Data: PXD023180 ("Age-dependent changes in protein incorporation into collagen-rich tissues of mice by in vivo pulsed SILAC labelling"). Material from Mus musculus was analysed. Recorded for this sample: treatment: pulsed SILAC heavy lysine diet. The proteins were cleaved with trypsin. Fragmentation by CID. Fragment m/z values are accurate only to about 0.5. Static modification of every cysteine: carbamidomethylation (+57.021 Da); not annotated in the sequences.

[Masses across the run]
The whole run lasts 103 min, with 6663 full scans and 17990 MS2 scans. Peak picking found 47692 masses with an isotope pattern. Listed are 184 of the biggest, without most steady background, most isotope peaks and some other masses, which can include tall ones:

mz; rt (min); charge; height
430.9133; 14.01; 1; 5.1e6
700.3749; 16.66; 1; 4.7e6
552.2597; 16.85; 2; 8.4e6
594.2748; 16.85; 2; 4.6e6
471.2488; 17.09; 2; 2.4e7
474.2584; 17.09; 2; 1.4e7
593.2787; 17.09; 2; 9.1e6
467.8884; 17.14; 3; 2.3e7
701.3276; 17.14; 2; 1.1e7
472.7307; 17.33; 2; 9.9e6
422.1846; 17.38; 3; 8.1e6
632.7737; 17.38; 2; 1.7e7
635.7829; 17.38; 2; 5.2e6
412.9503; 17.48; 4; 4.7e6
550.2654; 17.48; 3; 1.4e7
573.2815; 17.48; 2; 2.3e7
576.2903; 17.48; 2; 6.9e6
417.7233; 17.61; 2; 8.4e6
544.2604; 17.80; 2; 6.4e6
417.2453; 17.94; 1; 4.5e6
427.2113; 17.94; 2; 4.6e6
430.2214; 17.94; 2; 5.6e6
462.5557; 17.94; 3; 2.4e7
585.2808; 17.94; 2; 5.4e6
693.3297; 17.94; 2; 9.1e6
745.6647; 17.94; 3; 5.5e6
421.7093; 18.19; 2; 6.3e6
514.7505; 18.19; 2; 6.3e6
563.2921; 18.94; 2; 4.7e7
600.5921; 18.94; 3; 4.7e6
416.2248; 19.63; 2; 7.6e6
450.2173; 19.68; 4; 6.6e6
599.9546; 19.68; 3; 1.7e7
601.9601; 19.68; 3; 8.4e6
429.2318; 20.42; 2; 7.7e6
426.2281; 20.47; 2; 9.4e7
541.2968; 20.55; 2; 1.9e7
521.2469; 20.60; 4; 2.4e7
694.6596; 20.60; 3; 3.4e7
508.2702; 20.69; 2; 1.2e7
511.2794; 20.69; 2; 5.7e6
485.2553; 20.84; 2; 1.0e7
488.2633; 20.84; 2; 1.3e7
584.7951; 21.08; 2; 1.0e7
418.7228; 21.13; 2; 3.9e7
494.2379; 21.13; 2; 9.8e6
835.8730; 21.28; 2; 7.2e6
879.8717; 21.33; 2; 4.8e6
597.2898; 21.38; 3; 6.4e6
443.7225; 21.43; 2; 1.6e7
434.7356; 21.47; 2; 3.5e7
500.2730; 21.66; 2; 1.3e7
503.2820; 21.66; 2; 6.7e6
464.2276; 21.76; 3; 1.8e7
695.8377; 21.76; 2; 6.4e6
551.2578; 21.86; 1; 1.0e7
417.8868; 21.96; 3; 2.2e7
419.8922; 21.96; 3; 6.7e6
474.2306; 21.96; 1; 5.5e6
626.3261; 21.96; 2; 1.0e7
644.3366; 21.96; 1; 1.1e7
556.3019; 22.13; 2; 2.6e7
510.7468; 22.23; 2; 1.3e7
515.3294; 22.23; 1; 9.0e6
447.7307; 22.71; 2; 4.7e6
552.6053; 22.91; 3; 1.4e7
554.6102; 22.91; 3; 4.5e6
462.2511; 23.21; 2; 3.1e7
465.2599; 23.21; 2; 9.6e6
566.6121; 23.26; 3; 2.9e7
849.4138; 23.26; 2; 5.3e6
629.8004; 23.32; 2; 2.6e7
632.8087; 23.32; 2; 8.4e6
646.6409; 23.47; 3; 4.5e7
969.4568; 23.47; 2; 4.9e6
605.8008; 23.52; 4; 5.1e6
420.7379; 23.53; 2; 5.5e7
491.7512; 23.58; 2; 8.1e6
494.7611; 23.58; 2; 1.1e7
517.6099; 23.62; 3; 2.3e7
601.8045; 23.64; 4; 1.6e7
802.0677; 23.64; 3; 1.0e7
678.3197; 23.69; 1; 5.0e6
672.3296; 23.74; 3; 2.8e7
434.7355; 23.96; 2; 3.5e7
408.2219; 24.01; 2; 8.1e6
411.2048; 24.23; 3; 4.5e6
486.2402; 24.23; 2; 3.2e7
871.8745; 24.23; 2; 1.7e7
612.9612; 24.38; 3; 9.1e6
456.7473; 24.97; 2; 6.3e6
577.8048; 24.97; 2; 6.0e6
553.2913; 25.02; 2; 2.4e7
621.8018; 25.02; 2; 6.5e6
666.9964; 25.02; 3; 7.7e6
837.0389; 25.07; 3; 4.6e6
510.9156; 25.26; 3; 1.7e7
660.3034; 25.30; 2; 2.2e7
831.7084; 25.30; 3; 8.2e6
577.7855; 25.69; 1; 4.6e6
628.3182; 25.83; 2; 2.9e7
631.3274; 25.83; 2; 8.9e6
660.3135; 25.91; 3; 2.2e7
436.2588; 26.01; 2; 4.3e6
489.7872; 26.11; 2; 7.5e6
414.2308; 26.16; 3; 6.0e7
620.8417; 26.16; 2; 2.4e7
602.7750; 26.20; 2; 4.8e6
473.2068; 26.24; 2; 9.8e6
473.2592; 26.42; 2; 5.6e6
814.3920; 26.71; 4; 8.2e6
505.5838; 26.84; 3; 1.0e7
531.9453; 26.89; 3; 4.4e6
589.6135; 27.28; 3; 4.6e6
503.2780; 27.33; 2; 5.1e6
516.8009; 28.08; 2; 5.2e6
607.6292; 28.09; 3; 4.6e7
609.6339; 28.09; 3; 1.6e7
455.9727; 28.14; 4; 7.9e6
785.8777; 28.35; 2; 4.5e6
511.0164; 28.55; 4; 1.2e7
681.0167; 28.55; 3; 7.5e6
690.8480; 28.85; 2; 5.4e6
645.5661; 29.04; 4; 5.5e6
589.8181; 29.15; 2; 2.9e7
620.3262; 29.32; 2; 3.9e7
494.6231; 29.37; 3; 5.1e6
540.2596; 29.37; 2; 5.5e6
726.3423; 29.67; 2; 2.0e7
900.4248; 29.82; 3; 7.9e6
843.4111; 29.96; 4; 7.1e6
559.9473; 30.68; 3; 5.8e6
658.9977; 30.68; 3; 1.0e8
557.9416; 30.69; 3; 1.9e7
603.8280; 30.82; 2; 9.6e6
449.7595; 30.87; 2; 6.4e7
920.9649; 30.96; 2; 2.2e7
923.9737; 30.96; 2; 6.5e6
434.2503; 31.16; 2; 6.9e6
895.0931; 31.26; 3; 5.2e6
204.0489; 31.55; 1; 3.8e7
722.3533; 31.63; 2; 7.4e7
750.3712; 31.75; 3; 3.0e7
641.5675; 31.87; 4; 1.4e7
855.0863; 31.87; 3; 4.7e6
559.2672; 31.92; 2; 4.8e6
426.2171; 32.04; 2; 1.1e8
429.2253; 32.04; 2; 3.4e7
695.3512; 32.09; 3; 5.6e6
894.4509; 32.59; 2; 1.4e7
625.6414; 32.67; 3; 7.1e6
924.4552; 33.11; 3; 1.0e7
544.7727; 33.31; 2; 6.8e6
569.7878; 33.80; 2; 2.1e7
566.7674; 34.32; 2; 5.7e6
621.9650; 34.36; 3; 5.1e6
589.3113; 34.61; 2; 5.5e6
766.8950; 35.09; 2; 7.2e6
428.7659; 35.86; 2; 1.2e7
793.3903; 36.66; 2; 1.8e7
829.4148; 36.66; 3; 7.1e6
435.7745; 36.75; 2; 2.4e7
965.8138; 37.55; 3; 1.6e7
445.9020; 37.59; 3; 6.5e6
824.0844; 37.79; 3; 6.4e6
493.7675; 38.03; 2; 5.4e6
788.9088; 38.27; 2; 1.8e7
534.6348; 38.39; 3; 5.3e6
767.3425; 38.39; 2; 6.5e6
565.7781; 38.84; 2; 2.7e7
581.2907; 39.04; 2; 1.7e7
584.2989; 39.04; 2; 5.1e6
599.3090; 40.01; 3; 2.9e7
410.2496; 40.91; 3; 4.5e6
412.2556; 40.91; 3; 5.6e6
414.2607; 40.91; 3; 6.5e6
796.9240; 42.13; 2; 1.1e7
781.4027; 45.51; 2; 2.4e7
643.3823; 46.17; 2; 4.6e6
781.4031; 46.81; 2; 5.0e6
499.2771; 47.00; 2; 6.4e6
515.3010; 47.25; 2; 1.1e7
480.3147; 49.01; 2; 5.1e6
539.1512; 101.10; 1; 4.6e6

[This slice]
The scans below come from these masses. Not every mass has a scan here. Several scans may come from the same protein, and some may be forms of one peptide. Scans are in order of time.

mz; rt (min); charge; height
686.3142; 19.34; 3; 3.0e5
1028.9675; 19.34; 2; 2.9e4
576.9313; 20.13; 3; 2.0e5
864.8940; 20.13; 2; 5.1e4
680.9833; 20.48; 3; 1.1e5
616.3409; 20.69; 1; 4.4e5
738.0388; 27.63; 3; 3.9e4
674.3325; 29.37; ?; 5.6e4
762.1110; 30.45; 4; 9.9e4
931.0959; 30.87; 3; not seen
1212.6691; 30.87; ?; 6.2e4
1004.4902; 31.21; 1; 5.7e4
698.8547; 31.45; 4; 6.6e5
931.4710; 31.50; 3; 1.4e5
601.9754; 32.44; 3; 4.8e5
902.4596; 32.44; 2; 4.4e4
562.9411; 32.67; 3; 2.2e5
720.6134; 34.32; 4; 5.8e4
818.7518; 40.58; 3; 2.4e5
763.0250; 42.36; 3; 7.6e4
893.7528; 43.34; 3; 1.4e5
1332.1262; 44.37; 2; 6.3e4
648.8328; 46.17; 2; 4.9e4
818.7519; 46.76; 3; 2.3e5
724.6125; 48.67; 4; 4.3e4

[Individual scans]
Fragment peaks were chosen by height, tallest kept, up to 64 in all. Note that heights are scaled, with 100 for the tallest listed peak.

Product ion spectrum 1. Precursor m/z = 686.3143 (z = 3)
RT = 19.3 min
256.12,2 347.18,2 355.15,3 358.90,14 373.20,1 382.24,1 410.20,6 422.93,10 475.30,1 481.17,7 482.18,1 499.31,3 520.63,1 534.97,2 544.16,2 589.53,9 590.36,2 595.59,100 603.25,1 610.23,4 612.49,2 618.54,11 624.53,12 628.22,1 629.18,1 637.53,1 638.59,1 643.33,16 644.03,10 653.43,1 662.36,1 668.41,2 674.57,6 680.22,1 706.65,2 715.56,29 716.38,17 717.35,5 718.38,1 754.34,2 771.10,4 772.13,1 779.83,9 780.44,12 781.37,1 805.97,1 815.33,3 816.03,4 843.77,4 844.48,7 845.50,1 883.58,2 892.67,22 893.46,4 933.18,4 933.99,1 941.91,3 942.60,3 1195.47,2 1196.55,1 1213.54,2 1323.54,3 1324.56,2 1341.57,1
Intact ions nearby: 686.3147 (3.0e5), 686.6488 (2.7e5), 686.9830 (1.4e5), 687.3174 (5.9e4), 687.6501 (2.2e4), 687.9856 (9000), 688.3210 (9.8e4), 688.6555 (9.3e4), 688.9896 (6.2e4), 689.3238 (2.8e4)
Peak assignments: 595.59 y19+++ | 715.56 y15++ | 892.67 y19++ | 643.33 y13++ | 358.90 y7++ | 624.53 y20+++ | 618.54 y20-H2O+++ | 422.93 y9++ | 779.83 y16++ | 589.53 y19-H2O+++ | 481.17 b6-H2O | 844.48 y9 | 410.20 b5-H2O | 771.10 y16-H2O++ | 610.23 b7-H2O | 843.77 y18++ | 815.33 y17++ | 1323.54 b15-H2O | 499.31 b6 | 941.91 b21++ | 1195.47 b13-H2O | 482.18 b6-H2O M+1 | 1196.55 b13-H2O M+1 | 845.50 y9 M+1
Potential peptides: {"EGSPGAEGSP[Oxidation]GRDGAP[Oxidation]GAKGDR": 0.70}
Protein: Collagen alpha-1(I) chain (Col1a1, P11087), if the peptide is right

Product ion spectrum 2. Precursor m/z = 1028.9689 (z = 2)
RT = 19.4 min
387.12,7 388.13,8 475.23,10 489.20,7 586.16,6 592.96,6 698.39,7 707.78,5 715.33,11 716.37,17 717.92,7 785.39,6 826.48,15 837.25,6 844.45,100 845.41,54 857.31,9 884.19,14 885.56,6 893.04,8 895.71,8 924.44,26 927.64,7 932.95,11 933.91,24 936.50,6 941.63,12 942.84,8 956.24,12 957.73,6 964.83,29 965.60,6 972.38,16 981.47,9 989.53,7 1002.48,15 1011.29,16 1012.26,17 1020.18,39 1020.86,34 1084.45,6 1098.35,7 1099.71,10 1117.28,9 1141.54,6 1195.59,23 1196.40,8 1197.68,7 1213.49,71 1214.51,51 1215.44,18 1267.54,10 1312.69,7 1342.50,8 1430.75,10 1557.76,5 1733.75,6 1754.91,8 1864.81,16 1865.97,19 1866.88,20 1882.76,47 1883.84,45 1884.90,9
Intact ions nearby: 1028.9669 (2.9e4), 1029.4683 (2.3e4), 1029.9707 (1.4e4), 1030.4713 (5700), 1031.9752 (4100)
Peak assignments: 844.45 y9 | 1213.49 b13 | 845.41 y9 M+1 | 1214.51 b13 M+1 | 1882.76 b21 | 1883.84 b21 M+1 | 1020.18 parent-H2O++ | 1020.86 parent-NH3++ | 964.83 y21++ | 924.44 b11-H2O | 1195.59 b13-H2O | 1865.97 b21-H2O M+1 | 716.37 y7 | 1864.81 b21-H2O | 826.48 y9-H2O | 715.33 y15++ | 1267.54 y13-H2O | 475.23 y4 | 857.31 a10 | 1098.35 b12 | 698.39 y7-H2O | 885.56 b10 | 586.16 y6-NH3
Potential peptides: {"EGSPGAEGSP[Oxidation]GRDGAP[Oxidation]GAKGDR": 0.55, "EGSP[Oxidation]GAEGSPGRDGAP[Oxidation]GAKGDR": 0.10}
The site of the modification is ambiguous.
Protein: Collagen alpha-1(I) chain (Col1a1, P11087), if the peptide is right

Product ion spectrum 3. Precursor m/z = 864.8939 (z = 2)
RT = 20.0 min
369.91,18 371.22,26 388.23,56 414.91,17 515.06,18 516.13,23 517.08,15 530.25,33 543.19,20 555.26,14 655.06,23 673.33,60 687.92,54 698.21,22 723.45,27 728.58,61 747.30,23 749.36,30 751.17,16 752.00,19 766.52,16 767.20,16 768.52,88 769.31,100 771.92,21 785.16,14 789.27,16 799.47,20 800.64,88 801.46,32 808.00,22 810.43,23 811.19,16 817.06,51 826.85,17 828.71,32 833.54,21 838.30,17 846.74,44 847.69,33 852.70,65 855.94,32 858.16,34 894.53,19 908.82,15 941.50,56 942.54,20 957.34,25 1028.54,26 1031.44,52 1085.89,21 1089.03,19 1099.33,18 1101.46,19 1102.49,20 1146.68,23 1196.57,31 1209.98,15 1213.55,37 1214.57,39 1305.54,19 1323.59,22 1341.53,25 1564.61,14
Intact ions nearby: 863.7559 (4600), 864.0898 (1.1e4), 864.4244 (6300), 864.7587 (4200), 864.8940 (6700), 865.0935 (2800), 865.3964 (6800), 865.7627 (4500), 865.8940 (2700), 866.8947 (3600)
Peak assignments: 800.64 y18++ | 728.58 y16++ | 673.33 a8 | 941.50 y10 | 388.23 y4 | 1214.57 y13 | 1213.55 b13 | 855.94 parent-H2O++ | 371.22 y4-NH3 | 1028.54 y11 | 1341.53 b15 | 1323.59 b15-H2O | 771.92 y17++ | 942.54 y10 M+1 | 543.19 y12++ | 515.06 y11++ or b6 | 1564.61 b18-H2O
Potential peptides: {"EGSP[Oxidation]GAEGSPGRDGAP[Oxidation]GAK": 0.70}
Protein: Collagen alpha-1(I) chain (Col1a1, P11087), if the peptide is right

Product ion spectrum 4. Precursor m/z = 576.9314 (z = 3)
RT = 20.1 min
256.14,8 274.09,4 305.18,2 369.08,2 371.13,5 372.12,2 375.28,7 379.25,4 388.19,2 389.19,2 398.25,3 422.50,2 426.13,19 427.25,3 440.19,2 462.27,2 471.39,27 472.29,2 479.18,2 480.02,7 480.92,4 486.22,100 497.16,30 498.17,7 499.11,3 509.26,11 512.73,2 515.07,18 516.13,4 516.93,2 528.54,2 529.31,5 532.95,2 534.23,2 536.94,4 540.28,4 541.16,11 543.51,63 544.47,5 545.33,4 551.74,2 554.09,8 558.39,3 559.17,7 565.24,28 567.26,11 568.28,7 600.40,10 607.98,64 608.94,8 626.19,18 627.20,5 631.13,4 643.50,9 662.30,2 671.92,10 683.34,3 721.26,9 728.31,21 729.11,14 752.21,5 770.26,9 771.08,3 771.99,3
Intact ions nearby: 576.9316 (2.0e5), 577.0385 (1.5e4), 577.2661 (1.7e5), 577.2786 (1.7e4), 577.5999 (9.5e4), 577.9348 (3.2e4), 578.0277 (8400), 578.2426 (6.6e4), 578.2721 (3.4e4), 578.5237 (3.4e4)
Peak assignments: none made
Potential peptides: no peptide assigned

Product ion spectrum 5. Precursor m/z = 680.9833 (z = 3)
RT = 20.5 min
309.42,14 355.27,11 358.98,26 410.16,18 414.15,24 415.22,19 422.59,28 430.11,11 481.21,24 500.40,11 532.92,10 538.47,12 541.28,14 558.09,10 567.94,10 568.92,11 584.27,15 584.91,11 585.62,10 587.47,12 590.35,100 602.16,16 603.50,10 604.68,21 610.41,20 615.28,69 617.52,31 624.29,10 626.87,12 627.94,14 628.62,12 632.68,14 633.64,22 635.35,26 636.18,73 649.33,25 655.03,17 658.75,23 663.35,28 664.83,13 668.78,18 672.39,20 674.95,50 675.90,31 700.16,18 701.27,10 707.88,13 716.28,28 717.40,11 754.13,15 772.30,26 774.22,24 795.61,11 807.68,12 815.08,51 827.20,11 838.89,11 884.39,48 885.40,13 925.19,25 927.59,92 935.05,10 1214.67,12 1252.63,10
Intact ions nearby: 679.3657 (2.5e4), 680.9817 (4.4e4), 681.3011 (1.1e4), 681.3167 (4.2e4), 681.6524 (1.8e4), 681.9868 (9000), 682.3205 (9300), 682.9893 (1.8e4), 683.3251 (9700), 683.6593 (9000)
Peak assignments: 590.35 y19+++ or b13-H2O++ | 674.95 parent-H2O+++ | 884.39 y19++ | 716.28 y7 | 663.35 b15++ | 772.30 b9 | 635.35 y13++ | 481.21 b6-H2O | 410.16 b5-H2O | 627.94 b14++ | 807.68 y17++ | 717.40 y7 M+1 | 603.50 y6
Potential peptides: {"EGSPGAEGSPGRDGAP[Oxidation]GAKGDR": 0.40}
Protein: Collagen alpha-1(I) chain (Col1a1, P11087), if the peptide is right

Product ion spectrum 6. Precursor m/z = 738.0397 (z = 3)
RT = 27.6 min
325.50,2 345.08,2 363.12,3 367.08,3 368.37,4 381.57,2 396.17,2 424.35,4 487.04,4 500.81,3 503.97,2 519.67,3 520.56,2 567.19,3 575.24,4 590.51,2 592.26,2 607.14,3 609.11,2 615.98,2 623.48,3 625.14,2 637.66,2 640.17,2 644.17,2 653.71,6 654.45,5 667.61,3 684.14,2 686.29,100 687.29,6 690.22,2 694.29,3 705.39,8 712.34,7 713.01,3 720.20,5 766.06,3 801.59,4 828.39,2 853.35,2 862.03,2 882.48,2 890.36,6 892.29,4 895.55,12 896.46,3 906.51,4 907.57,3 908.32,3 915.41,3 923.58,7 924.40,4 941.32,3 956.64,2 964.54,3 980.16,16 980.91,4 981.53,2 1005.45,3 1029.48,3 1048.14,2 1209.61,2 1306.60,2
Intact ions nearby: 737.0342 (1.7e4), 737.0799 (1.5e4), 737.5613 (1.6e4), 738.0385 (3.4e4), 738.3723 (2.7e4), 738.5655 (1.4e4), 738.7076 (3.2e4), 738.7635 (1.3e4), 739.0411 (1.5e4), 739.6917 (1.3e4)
Peak assignments: 686.29 y23+++ | 980.16 y22++ | 424.35 b5
Potential peptides: {"VGPP[Oxidation]GPSGNAGPP[Oxidation]GPP[Oxidation]GPVGKEGGK": 0.35}
Protein: Collagen alpha-1(I) chain (Col1a1, P11087), if the peptide is right

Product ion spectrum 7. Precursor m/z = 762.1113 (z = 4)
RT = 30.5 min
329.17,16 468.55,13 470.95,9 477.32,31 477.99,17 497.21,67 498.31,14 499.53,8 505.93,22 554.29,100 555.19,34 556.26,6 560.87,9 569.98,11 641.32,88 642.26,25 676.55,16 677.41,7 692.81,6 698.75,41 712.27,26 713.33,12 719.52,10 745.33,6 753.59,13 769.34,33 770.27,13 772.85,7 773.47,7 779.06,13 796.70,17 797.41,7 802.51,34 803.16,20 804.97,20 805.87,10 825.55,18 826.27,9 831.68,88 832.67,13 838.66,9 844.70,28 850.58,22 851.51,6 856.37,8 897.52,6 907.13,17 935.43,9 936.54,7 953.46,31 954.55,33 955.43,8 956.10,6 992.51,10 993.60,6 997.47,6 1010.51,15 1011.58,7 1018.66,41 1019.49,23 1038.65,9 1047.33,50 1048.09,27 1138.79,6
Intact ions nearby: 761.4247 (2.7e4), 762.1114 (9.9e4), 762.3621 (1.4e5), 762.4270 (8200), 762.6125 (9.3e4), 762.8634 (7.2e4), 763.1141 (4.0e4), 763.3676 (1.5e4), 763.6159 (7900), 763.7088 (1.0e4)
Peak assignments: 554.29 y6 | 641.32 y7 | 831.68 b27+++ | 497.21 y5 | 1047.33 b22++ | 1018.66 b21++ | 802.51 b26+++ | 954.55 b20++ | 769.34 y9 | 953.46 y11 | 477.32 y11++ | 712.27 y8 | 505.93 y12++ | 850.58 b28+++ | 804.97 b17++ | 329.17 y3 | 676.55 b14++ | 1010.51 y12 | 498.31 y5 M+1 | 770.27 y9 M+1 | 713.33 y8 M+1 | 569.98 y13++ | 719.52 y16++ | 992.51 y12-H2O | 935.43 y11-H2O | 470.95 b9++ | 856.37 y10 | 1011.58 y12 M+1 | 936.54 y11-H2O M+1 | 997.47 b10 | 993.60 y12-H2O M+1
Potential peptides: {"GHRGFSGLQGPP[Oxidation]GSP[Oxidation]GSP[Oxidation]GEQGPSGASGPAGPR": 0.65, "GHRGFSGLQGP[Oxidation]PGSP[Oxidation]GSP[Oxidation]GEQGPSGASGPAGPR": 0.05}
The site of the modification is ambiguous.
Protein: Collagen alpha-1(I) chain (Col1a1, P11087), if the peptide is right

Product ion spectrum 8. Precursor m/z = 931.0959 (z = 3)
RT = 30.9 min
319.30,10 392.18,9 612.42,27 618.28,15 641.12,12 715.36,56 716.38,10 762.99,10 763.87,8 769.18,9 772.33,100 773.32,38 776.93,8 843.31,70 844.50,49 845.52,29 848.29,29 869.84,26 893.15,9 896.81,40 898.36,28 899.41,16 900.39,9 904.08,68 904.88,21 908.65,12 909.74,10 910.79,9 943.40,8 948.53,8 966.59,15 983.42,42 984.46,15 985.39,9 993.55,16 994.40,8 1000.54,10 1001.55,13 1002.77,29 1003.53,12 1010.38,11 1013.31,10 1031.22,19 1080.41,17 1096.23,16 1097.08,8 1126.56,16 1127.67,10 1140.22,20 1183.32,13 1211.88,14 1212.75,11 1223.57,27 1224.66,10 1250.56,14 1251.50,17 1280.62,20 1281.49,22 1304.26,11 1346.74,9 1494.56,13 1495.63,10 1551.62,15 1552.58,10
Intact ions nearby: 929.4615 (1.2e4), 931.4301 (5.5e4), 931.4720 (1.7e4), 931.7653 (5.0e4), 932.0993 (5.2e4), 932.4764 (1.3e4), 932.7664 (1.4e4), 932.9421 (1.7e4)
Peak assignments: none made
Potential peptides: unknown

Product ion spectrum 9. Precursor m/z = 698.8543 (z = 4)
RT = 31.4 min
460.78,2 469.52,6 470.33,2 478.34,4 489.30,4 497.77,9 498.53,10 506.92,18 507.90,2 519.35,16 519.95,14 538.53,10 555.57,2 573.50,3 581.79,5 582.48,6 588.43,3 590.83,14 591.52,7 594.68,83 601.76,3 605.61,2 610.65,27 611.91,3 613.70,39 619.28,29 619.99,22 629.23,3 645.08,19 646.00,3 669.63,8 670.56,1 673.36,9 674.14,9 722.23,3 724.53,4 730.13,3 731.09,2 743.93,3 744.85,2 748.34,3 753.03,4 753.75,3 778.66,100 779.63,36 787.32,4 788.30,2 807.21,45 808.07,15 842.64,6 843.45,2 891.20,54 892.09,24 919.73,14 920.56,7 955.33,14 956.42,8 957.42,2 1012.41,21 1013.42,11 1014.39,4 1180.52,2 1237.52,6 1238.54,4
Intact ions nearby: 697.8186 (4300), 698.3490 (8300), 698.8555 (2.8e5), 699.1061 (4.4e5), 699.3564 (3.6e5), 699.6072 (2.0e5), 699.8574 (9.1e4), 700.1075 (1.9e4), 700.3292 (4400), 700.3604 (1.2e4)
Peak assignments: 778.66 y17++ | 594.68 y20+++ | 891.20 y20++ | 807.21 y18++ | 613.70 y21+++ | 619.28 b14++ | 1012.41 b11 | 645.08 y14++ | 506.92 b11++ | 519.35 y17+++ | 590.83 b13++ | 919.73 y21++ | 955.33 b10 or y22++ | 1013.42 b11 M+1 | 538.53 y18+++ | 673.36 y15++ | 669.63 y23+++ | 1237.52 b14 | 842.64 y19++ | 753.03 b17++ | 478.34 b10++ | 787.32 b8 | 1238.54 b14 M+1 | 724.53 b16++ | 629.23 b6 | 1180.52 b13 | 788.30 b8 M+1
Potential peptides: {"NGDRGETGPAGPAGPIGPAGARGPAGPQGPR": 0.90}
Protein: Collagen alpha-1(I) chain (Col1a1, P11087)

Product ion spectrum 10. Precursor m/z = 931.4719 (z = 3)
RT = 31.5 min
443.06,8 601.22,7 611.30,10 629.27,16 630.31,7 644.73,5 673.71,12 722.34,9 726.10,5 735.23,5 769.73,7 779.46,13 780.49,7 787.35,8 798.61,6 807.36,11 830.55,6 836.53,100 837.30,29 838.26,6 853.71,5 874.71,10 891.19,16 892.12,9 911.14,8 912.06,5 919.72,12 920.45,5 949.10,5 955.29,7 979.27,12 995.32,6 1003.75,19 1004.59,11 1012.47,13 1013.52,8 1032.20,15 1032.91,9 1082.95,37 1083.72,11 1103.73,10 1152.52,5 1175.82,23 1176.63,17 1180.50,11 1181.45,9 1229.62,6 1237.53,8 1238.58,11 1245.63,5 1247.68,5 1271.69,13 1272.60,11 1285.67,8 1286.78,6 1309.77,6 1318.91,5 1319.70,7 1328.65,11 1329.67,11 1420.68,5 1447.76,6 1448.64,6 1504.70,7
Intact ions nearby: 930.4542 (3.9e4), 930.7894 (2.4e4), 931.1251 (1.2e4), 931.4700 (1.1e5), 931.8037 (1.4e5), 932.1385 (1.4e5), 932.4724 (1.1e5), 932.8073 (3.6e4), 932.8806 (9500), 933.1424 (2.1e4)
Same neutral mass as scan 9, at another charge and at about the same time. Recurring here: that scan's b8, b11, b13, b14, y15++, y18++, y20++ and y21++.
Peak assignments: 836.53 y9 | 1082.95 y25++ | 1175.82 y27++ | 1003.75 y23++ | 629.27 b6 | 891.19 y20++ | 1032.20 y24++ | 1012.47 b11 | 779.46 y8 | 1271.69 y14-NH3 | 979.27 b22++ | 919.72 y21++ | 673.71 y15++ | 807.36 y18++ | 1272.60 y14-NH3 M+1 | 1180.50 b13 | 874.71 y29+++ | 611.30 y6 | 1181.45 b13 M+1 | 1237.53 b14 | 787.35 b8 | 1013.52 b11 M+1 | 780.49 y8 M+1 | 1504.70 b17 | 630.31 b6 M+1 | 1309.77 b30++ | 1448.64 b16 M+1 | 1447.76 b16 | 1152.52 a13
Potential peptides: {"NGDRGETGPAGPAGPIGPAGARGPAGPQGPR": 0.90}
Protein: Collagen alpha-1(I) chain (Col1a1, P11087)

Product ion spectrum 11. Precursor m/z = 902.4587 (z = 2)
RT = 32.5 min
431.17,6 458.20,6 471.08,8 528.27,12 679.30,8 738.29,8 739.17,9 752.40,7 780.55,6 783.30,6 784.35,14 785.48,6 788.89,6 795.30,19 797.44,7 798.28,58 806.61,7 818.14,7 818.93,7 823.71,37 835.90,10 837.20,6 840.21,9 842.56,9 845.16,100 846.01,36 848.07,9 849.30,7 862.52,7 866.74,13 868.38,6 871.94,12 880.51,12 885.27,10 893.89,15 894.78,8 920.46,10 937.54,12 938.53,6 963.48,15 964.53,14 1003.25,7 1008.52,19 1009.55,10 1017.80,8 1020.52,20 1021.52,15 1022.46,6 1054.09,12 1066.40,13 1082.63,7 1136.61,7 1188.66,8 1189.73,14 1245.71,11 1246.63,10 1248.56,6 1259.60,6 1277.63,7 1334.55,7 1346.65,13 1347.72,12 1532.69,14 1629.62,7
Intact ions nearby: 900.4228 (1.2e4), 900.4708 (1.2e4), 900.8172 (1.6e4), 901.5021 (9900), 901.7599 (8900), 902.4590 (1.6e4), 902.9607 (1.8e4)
Peak assignments: 845.16 y19++ | 1020.52 y12 | 795.30 y9 | 963.48 y11 | 1021.52 y12 M+1 | 1532.69 y18 | 784.35 b8 | 1066.40 b12 | 1346.65 y16 | 1347.72 y16 M+1 | 528.27 y6 | 1245.71 y15 | 1246.63 y15 M+1 | 835.90 y19-H2O++ | 920.46 b10-H2O | 1188.66 y14 | 471.08 y5 | 738.29 y8 | 1629.62 b19 | 1259.60 b14-NH3 | 458.20 b4 | 1248.56 a14 | 785.48 b8 M+1
Potential peptides: {"DRGETGPAGPAGPIGPAGAR": 0.99}
Protein: Collagen alpha-1(I) chain (Col1a1, P11087)

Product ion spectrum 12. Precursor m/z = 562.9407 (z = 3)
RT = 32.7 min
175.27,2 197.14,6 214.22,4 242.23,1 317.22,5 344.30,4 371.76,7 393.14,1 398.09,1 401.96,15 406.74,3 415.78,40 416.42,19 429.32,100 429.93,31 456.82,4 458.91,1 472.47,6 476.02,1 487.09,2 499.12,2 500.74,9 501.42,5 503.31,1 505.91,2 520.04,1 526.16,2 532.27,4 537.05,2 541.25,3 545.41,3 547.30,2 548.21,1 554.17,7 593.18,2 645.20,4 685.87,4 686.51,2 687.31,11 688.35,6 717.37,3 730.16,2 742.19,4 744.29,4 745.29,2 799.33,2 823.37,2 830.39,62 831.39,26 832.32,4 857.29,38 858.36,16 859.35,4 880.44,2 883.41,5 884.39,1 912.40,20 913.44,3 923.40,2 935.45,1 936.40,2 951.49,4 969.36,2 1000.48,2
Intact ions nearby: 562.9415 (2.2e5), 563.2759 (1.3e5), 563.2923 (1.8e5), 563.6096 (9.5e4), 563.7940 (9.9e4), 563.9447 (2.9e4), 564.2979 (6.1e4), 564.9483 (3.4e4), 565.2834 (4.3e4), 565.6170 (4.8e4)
Peak assignments: none made
Potential peptides: unassigned

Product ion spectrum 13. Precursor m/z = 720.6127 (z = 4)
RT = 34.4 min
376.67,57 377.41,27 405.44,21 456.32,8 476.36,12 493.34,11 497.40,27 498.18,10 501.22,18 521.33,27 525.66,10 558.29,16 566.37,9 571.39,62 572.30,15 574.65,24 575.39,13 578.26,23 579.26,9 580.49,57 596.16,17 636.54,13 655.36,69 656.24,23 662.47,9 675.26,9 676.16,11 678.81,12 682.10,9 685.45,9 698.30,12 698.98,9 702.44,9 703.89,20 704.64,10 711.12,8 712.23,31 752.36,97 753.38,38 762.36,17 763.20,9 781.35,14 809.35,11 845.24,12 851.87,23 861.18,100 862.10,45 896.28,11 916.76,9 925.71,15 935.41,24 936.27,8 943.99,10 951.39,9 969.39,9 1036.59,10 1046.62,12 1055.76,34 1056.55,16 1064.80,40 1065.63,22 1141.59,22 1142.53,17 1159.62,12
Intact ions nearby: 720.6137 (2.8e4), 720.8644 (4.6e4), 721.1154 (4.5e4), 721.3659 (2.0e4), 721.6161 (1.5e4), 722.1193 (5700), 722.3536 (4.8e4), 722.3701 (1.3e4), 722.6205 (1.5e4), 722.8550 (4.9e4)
Peak assignments: 861.18 y19++ | 752.36 y8 | 655.36 y7 | 376.67 y8++ | 580.49 b14++ | 1064.80 b25++ | 753.38 y8 M+1 | 1055.76 b25-H2O++ | 497.40 y11++ | 521.33 b6-H2O | 656.24 y7 M+1 | 578.26 b7-H2O | 1141.59 b14-H2O | 501.22 y5 | 596.16 b7 | 558.29 y6 | 1159.62 b14 | 809.35 y9 | 896.28 y10 or y20++ | 943.99 b22++ | 675.26 b8-H2O | 579.26 b7-H2O M+1
Potential peptides: {"GLTGPIGPP[Oxidation]GPAGAP[Oxidation]GDKGEAGPSGPPGPTGAR": 0.35}
Protein: Collagen alpha-1(I) chain (Col1a1, P11087), if the peptide is right

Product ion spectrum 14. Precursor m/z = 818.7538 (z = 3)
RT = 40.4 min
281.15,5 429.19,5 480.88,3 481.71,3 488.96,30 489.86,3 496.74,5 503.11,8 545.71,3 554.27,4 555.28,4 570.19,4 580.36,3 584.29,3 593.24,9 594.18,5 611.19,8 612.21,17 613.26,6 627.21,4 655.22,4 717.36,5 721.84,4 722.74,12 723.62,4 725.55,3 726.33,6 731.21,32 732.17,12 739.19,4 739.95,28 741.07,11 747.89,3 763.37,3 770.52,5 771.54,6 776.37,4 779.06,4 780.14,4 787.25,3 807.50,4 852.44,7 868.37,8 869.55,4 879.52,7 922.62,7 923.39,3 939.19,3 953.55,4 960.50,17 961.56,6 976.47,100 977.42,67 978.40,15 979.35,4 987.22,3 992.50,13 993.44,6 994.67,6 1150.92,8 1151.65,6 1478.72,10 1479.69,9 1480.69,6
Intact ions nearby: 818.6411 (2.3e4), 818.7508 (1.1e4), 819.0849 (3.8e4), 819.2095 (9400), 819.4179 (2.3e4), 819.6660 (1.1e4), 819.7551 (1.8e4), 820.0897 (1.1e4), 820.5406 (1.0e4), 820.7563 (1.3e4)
Peak assignments: 976.47 y10 | 977.42 y10 M+1 | 731.21 b17-H2O++ or b17-NH3++ | 488.96 y10++ | 739.95 b17++ | 612.21 y6 | 1478.72 b17 | 593.24 b8-H2O | 1479.69 b17 M+1 | 1150.92 y25++ | 611.19 b8 | 879.52 y9 | 613.26 y6 M+1 | 994.67 y21++ | 281.15 a4 | 555.28 y5 | 763.37 b10-H2O
Potential peptides: {"GPPGSAGSP[Oxidation]GKDGLNGLPGPIGP[Oxidation]P[Oxidation]GPR": 0.20, "GPPGSAGSP[Oxidation]GKDGLNGLPGPIGPP[Oxidation]GP[Oxidation]R": 0.20}
The site of the modification is ambiguous.
Protein: Collagen alpha-1(I) chain (Col1a1, P11087), if the peptide is right

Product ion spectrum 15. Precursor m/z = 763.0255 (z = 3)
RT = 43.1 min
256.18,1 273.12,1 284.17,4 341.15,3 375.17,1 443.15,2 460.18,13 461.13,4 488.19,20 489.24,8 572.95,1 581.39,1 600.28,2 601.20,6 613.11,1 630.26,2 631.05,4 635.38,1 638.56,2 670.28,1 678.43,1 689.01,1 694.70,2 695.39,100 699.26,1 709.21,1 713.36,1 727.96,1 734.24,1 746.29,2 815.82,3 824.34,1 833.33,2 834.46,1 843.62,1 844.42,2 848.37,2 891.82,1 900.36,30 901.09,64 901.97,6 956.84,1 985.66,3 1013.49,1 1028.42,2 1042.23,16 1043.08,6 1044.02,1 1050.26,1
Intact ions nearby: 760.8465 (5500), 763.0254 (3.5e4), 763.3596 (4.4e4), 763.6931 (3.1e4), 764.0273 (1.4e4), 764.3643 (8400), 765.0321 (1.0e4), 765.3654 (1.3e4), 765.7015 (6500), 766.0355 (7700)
Peak assignments: none made
Potential peptides: no confident match

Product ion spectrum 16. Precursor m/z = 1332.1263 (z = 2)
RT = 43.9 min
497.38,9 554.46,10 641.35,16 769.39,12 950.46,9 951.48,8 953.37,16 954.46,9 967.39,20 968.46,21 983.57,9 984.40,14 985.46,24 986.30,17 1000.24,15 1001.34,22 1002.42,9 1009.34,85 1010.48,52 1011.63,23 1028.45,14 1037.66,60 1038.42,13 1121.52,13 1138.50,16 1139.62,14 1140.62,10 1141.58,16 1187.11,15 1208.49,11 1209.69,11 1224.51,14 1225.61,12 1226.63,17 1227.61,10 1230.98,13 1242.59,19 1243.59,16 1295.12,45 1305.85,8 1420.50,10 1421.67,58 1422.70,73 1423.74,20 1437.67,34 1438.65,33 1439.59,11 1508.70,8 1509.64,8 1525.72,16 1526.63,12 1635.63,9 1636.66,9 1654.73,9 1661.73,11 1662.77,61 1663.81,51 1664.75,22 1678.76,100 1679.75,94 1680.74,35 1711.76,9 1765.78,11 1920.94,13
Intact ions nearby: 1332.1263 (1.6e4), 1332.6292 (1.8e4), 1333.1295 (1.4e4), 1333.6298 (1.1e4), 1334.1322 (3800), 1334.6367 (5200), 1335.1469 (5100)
Peak assignments: 1678.76 y19 | 1679.75 y19 M+1 | 1009.34 y23++ | 1037.66 y24++ | 1421.67 y16 | 985.46 b11 | 968.46 b11-NH3 | 967.39 b11-H2O | 1242.59 b14 | 986.30 b11 M+1 | 641.35 y7 | 1138.50 b13-NH3 or y13 | 953.37 y11 | 1525.72 b17 | 1243.59 b14 M+1 | 1224.51 b14-H2O | 1121.52 y13-NH3 | 1526.63 b17 M+1 | 769.39 y9 | 1661.73 y19-NH3 | 1765.78 y20 | 954.46 y11 M+1 | 497.38 y5 | 1509.64 y17 M+1 | 1508.70 y17
Potential peptides: {"GFSGLQGPPGSP[Oxidation]GSPGEQGPSGASGPAGPR": 0.30}
Protein: Collagen alpha-1(I) chain (Col1a1, P11087), if the peptide is right

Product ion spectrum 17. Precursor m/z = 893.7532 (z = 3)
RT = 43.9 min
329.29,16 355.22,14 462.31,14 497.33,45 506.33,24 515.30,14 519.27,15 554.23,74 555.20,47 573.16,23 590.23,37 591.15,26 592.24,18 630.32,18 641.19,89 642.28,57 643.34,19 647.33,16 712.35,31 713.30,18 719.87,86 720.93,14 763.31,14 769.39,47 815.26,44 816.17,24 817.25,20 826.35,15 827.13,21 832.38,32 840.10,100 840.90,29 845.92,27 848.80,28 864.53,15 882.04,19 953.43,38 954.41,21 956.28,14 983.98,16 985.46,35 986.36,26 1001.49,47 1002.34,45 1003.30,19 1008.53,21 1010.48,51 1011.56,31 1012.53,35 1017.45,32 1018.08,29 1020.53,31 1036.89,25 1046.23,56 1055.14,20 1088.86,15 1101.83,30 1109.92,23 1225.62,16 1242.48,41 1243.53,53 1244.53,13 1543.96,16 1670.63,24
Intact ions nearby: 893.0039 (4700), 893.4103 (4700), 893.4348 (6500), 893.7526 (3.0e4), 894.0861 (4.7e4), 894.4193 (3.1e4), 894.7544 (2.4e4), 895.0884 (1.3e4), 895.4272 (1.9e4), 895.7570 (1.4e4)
Peak assignments: none made
Potential peptides: no reliable match

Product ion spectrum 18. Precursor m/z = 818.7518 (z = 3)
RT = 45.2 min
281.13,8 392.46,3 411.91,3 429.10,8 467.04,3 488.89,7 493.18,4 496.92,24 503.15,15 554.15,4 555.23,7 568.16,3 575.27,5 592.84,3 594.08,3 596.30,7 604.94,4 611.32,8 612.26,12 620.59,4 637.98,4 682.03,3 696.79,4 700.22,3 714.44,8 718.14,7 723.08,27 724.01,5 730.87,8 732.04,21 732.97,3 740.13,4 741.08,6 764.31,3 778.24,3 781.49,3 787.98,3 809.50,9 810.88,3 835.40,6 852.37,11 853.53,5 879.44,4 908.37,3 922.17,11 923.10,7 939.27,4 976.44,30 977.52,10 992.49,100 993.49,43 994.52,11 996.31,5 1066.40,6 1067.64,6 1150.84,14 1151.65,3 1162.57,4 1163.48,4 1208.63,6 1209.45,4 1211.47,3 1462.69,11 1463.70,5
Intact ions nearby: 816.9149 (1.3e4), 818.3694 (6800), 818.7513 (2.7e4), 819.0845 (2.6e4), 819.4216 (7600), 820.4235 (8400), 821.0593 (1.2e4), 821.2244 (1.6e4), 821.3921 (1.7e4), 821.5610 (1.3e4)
Peak assignments: 992.49 y10 | 993.49 y10 M+1 | 496.92 y10++ | 732.04 b17++ | 1150.84 y25++ | 612.26 y6 | 1462.69 b17 | 922.17 b21++ | 281.13 a4 | 611.32 b8 | 555.23 y5 | 1463.70 b17 M+1 | 1162.57 y12 | 879.44 y9 | 467.04 b6 | 781.49 y16++
Potential peptides: {"GPPGSAGSPGKDGLNGLP[Oxidation]GPIGP[Oxidation]P[Oxidation]GPR": 0.20, "GPPGSAGSPGKDGLNGLP[Oxidation]GPIGPP[Oxidation]GP[Oxidation]R": 0.20}
The site of the modification is ambiguous.
Protein: Collagen alpha-1(I) chain (Col1a1, P11087), if the peptide is right

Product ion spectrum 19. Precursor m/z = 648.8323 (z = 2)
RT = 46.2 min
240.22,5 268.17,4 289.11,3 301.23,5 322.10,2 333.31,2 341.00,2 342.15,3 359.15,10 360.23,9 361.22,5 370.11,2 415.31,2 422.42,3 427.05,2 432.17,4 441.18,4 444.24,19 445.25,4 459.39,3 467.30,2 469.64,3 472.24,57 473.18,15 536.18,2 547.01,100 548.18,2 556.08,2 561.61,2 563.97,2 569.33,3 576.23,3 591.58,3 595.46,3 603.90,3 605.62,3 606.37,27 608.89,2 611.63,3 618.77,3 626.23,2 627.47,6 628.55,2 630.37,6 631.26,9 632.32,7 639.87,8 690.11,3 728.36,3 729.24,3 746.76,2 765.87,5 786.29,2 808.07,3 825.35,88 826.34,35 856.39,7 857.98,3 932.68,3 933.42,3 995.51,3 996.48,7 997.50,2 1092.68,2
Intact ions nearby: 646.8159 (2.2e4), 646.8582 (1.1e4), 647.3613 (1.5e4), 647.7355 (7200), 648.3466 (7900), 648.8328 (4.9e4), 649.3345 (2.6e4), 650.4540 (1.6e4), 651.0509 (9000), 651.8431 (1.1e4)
Peak assignments: 547.01 y12++ | 825.35 y9 | 472.24 b5 | 826.34 y9 M+1 | 444.24 a5 | 473.18 b5 M+1 | 359.15 b4 | 996.48 b11 | 301.23 y3 | 995.51 y11 | 728.36 y8 | 569.33 b6 | 997.50 b11 M+1 | 626.23 b7
Potential peptides: {"GFPGLPGPSGEPGK": 0.99}
Protein: Collagen alpha-1(I) chain (Col1a1, P11087) (or a close relative)

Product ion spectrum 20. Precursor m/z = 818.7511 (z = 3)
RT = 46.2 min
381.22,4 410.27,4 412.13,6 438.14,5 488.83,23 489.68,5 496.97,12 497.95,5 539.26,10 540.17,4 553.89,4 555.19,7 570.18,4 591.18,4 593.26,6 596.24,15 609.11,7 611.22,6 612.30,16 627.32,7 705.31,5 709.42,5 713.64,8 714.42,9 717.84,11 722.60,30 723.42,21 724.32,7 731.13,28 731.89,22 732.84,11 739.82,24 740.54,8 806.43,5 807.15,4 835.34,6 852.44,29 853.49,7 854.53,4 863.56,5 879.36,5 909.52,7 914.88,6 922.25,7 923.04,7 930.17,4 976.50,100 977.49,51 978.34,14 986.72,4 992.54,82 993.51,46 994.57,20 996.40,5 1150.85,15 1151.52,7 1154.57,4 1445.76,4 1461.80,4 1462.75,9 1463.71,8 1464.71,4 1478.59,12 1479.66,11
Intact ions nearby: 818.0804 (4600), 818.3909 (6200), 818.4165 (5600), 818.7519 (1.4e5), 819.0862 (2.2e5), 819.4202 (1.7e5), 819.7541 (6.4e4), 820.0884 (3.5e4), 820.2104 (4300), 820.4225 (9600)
Peak assignments: none made
Potential peptides: no confident match

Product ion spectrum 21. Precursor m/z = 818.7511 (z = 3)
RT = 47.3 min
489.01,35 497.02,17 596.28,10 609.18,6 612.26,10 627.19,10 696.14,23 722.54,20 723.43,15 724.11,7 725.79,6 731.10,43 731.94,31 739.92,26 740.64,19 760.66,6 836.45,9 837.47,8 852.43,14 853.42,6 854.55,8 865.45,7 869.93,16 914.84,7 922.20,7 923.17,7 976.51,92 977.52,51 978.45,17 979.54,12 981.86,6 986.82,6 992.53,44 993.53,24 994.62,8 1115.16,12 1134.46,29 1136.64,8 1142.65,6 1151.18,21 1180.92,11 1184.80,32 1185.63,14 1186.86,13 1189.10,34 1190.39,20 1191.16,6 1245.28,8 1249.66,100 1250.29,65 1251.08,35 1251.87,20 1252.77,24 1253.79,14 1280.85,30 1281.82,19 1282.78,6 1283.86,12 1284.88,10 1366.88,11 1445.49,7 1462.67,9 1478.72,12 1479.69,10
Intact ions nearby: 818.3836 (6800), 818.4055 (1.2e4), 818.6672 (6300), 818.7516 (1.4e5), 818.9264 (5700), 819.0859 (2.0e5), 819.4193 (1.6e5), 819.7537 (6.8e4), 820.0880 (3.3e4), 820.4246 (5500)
Peak assignments: 976.51 y10 | 977.52 y10 M+1 | 731.10 b17-H2O++ | 489.01 y10++ | 739.92 b17++ | 1478.72 b17 | 596.28 y6 | 627.19 b8 | 1479.69 b17 M+1 | 914.84 y19++ | 986.82 y21++ | 609.18 b8-H2O
Potential peptides: {"GPP[Oxidation]GSAGSPGKDGLNGLP[Oxidation]GPIGPP[Oxidation]GPR": 0.10, "GPP[Oxidation]GSAGSPGKDGLNGLPGPIGPP[Oxidation]GP[Oxidation]R": 0.05, "GPP[Oxidation]GSAGSPGKDGLNGLPGPIGP[Oxidation]P[Oxidation]GPR": 0.05}
The site of the modification is ambiguous.
Protein: Collagen alpha-1(I) chain (Col1a1, P11087), if the peptide is right

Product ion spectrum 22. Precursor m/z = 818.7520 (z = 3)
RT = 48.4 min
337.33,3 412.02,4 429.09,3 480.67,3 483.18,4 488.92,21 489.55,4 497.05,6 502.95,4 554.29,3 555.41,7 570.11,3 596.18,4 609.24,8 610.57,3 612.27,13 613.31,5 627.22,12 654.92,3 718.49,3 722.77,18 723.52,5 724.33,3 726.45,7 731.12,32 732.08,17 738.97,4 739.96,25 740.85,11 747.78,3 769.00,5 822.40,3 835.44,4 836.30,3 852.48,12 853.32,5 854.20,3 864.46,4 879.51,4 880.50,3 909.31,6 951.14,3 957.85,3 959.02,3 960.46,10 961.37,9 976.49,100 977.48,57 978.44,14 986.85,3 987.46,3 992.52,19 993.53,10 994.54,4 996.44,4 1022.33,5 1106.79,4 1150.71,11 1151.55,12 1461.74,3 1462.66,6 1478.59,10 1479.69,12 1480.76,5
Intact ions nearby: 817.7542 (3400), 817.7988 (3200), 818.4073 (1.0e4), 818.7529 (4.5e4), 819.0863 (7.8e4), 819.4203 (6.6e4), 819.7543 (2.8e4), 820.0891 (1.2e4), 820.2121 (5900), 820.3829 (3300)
Peak assignments: 976.49 y10 | 977.48 y10 M+1 | 731.12 b17-H2O++ | 739.96 b17++ | 488.92 y10++ | 612.27 y6 | 627.22 b8 | 1150.71 y25++ | 1478.59 b17 | 609.24 b8-H2O | 555.41 y5 | 909.31 b11 | 613.31 y6 M+1 | 879.51 y9 | 483.18 b6 | 822.40 y8 | 654.92 b15++
Potential peptides: {"GPP[Oxidation]GSAGSPGKDGLNGLPGPIGPP[Oxidation]GP[Oxidation]R": 0.20, "GPP[Oxidation]GSAGSPGKDGLNGLPGPIGP[Oxidation]P[Oxidation]GPR": 0.20}
The site of the modification is ambiguous.
Protein: Collagen alpha-1(I) chain (Col1a1, P11087), if the peptide is right

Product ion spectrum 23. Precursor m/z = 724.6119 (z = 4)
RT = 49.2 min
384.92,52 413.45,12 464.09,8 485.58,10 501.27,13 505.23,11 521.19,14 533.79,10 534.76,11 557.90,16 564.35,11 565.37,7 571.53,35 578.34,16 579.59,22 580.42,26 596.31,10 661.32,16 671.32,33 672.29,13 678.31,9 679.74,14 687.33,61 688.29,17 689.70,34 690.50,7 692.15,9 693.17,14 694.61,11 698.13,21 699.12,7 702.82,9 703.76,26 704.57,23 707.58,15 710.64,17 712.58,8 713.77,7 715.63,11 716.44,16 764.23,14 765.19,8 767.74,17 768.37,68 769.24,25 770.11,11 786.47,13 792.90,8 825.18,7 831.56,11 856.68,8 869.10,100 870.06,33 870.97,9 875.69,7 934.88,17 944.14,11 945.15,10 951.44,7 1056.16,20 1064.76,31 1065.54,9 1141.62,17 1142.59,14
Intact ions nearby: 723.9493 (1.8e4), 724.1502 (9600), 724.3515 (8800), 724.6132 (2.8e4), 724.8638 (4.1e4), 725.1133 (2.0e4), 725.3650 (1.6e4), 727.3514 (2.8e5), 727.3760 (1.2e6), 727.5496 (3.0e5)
Peak assignments: 869.10 y19++ | 768.37 y8 | 384.92 y8++ | 671.32 y7 | 1064.76 b25++ | 769.24 y8 M+1 | 1141.62 b14-H2O or y26-H2O++ | 578.34 b7-H2O | 693.17 b8 | 521.19 b6-H2O | 501.27 y5 | 672.29 y7 M+1 | 944.14 b22++ | 533.79 y12++ | 596.31 b7 | 856.68 y29+++ | 875.69 y30+++ | 825.18 y9
Potential peptides: {"GLTGPIGPP[Oxidation]GPAGAP[Oxidation]GDKGEAGPSGPP[Oxidation]GPTGAR": 0.35}
Protein: Collagen alpha-1(I) chain (Col1a1, P11087), if the peptide is right

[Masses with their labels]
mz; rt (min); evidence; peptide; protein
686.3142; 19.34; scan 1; EGSPGAEGSP[Oxidation]GRDGAP[Oxidation]GAKGDR (uncertain); Col1a1, if the peptide is right
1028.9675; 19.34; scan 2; EGSPGAEGSP[Oxidation]GRDGAP[Oxidation]GAKGDR (uncertain); Col1a1, if the peptide is right
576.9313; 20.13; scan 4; not assigned; -
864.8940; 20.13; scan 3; EGSP[Oxidation]GAEGSPGRDGAP[Oxidation]GAK (uncertain); Col1a1, if the peptide is right
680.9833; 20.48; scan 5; EGSPGAEGSPGRDGAP[Oxidation]GAKGDR (only a guess); Col1a1, if the peptide is right
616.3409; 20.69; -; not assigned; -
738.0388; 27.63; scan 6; VGPP[Oxidation]GPSGNAGPP[Oxidation]GPP[Oxidation]GPVGKEGGK (only a guess); Col1a1, if the peptide is right
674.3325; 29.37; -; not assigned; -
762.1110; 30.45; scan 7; GHRGFSGLQGPP[Oxidation]GSP[Oxidation]GSP[Oxidation]GEQGPSGASGPAGPR (uncertain); Col1a1, if the peptide is right
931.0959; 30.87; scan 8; not assigned; -
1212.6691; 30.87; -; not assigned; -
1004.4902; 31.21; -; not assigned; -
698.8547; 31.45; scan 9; NGDRGETGPAGPAGPIGPAGARGPAGPQGPR; Col1a1
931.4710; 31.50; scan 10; NGDRGETGPAGPAGPIGPAGARGPAGPQGPR; Col1a1
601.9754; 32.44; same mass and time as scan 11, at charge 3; DRGETGPAGPAGPIGPAGAR; Col1a1
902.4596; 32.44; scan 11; DRGETGPAGPAGPIGPAGAR; Col1a1
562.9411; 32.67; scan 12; not assigned; -
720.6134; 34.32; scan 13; GLTGPIGPP[Oxidation]GPAGAP[Oxidation]GDKGEAGPSGPPGPTGAR (only a guess); Col1a1, if the peptide is right
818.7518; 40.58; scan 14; GPPGSAGSP[Oxidation]GKDGLNGLPGPIGP[Oxidation]P[Oxidation]GPR (only a guess); Col1a1, if the peptide is right
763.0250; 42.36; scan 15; not assigned; -
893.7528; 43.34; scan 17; not assigned; -
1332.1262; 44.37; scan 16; GFSGLQGPPGSP[Oxidation]GSPGEQGPSGASGPAGPR (only a guess); Col1a1, if the peptide is right
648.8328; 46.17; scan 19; GFPGLPGPSGEPGK; Col1a1 (or a close relative)
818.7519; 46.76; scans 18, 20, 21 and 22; GPP[Oxidation]GSAGSPGKDGLNGLPGPIGPP[Oxidation]GP[Oxidation]R (only a guess); Col1a1, if the peptide is right
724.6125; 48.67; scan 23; GLTGPIGPP[Oxidation]GPAGAP[Oxidation]GDKGEAGPSGPP[Oxidation]GPTGAR (only a guess); Col1a1, if the peptide is right

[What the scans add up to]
- Scans 9, 10, 11 and 19: 3 peptides of Collagen alpha-1(I) chain (Col1a1, P11087). These scans cover residues 960-973 and 1052-1082 of its 1453 residues. 1 of the peptides could also come from a close relative. Scans 1, 2, 3, 5, 6, 7, 13, 14, 16, 18, 21, 22 and 23 may belong here too.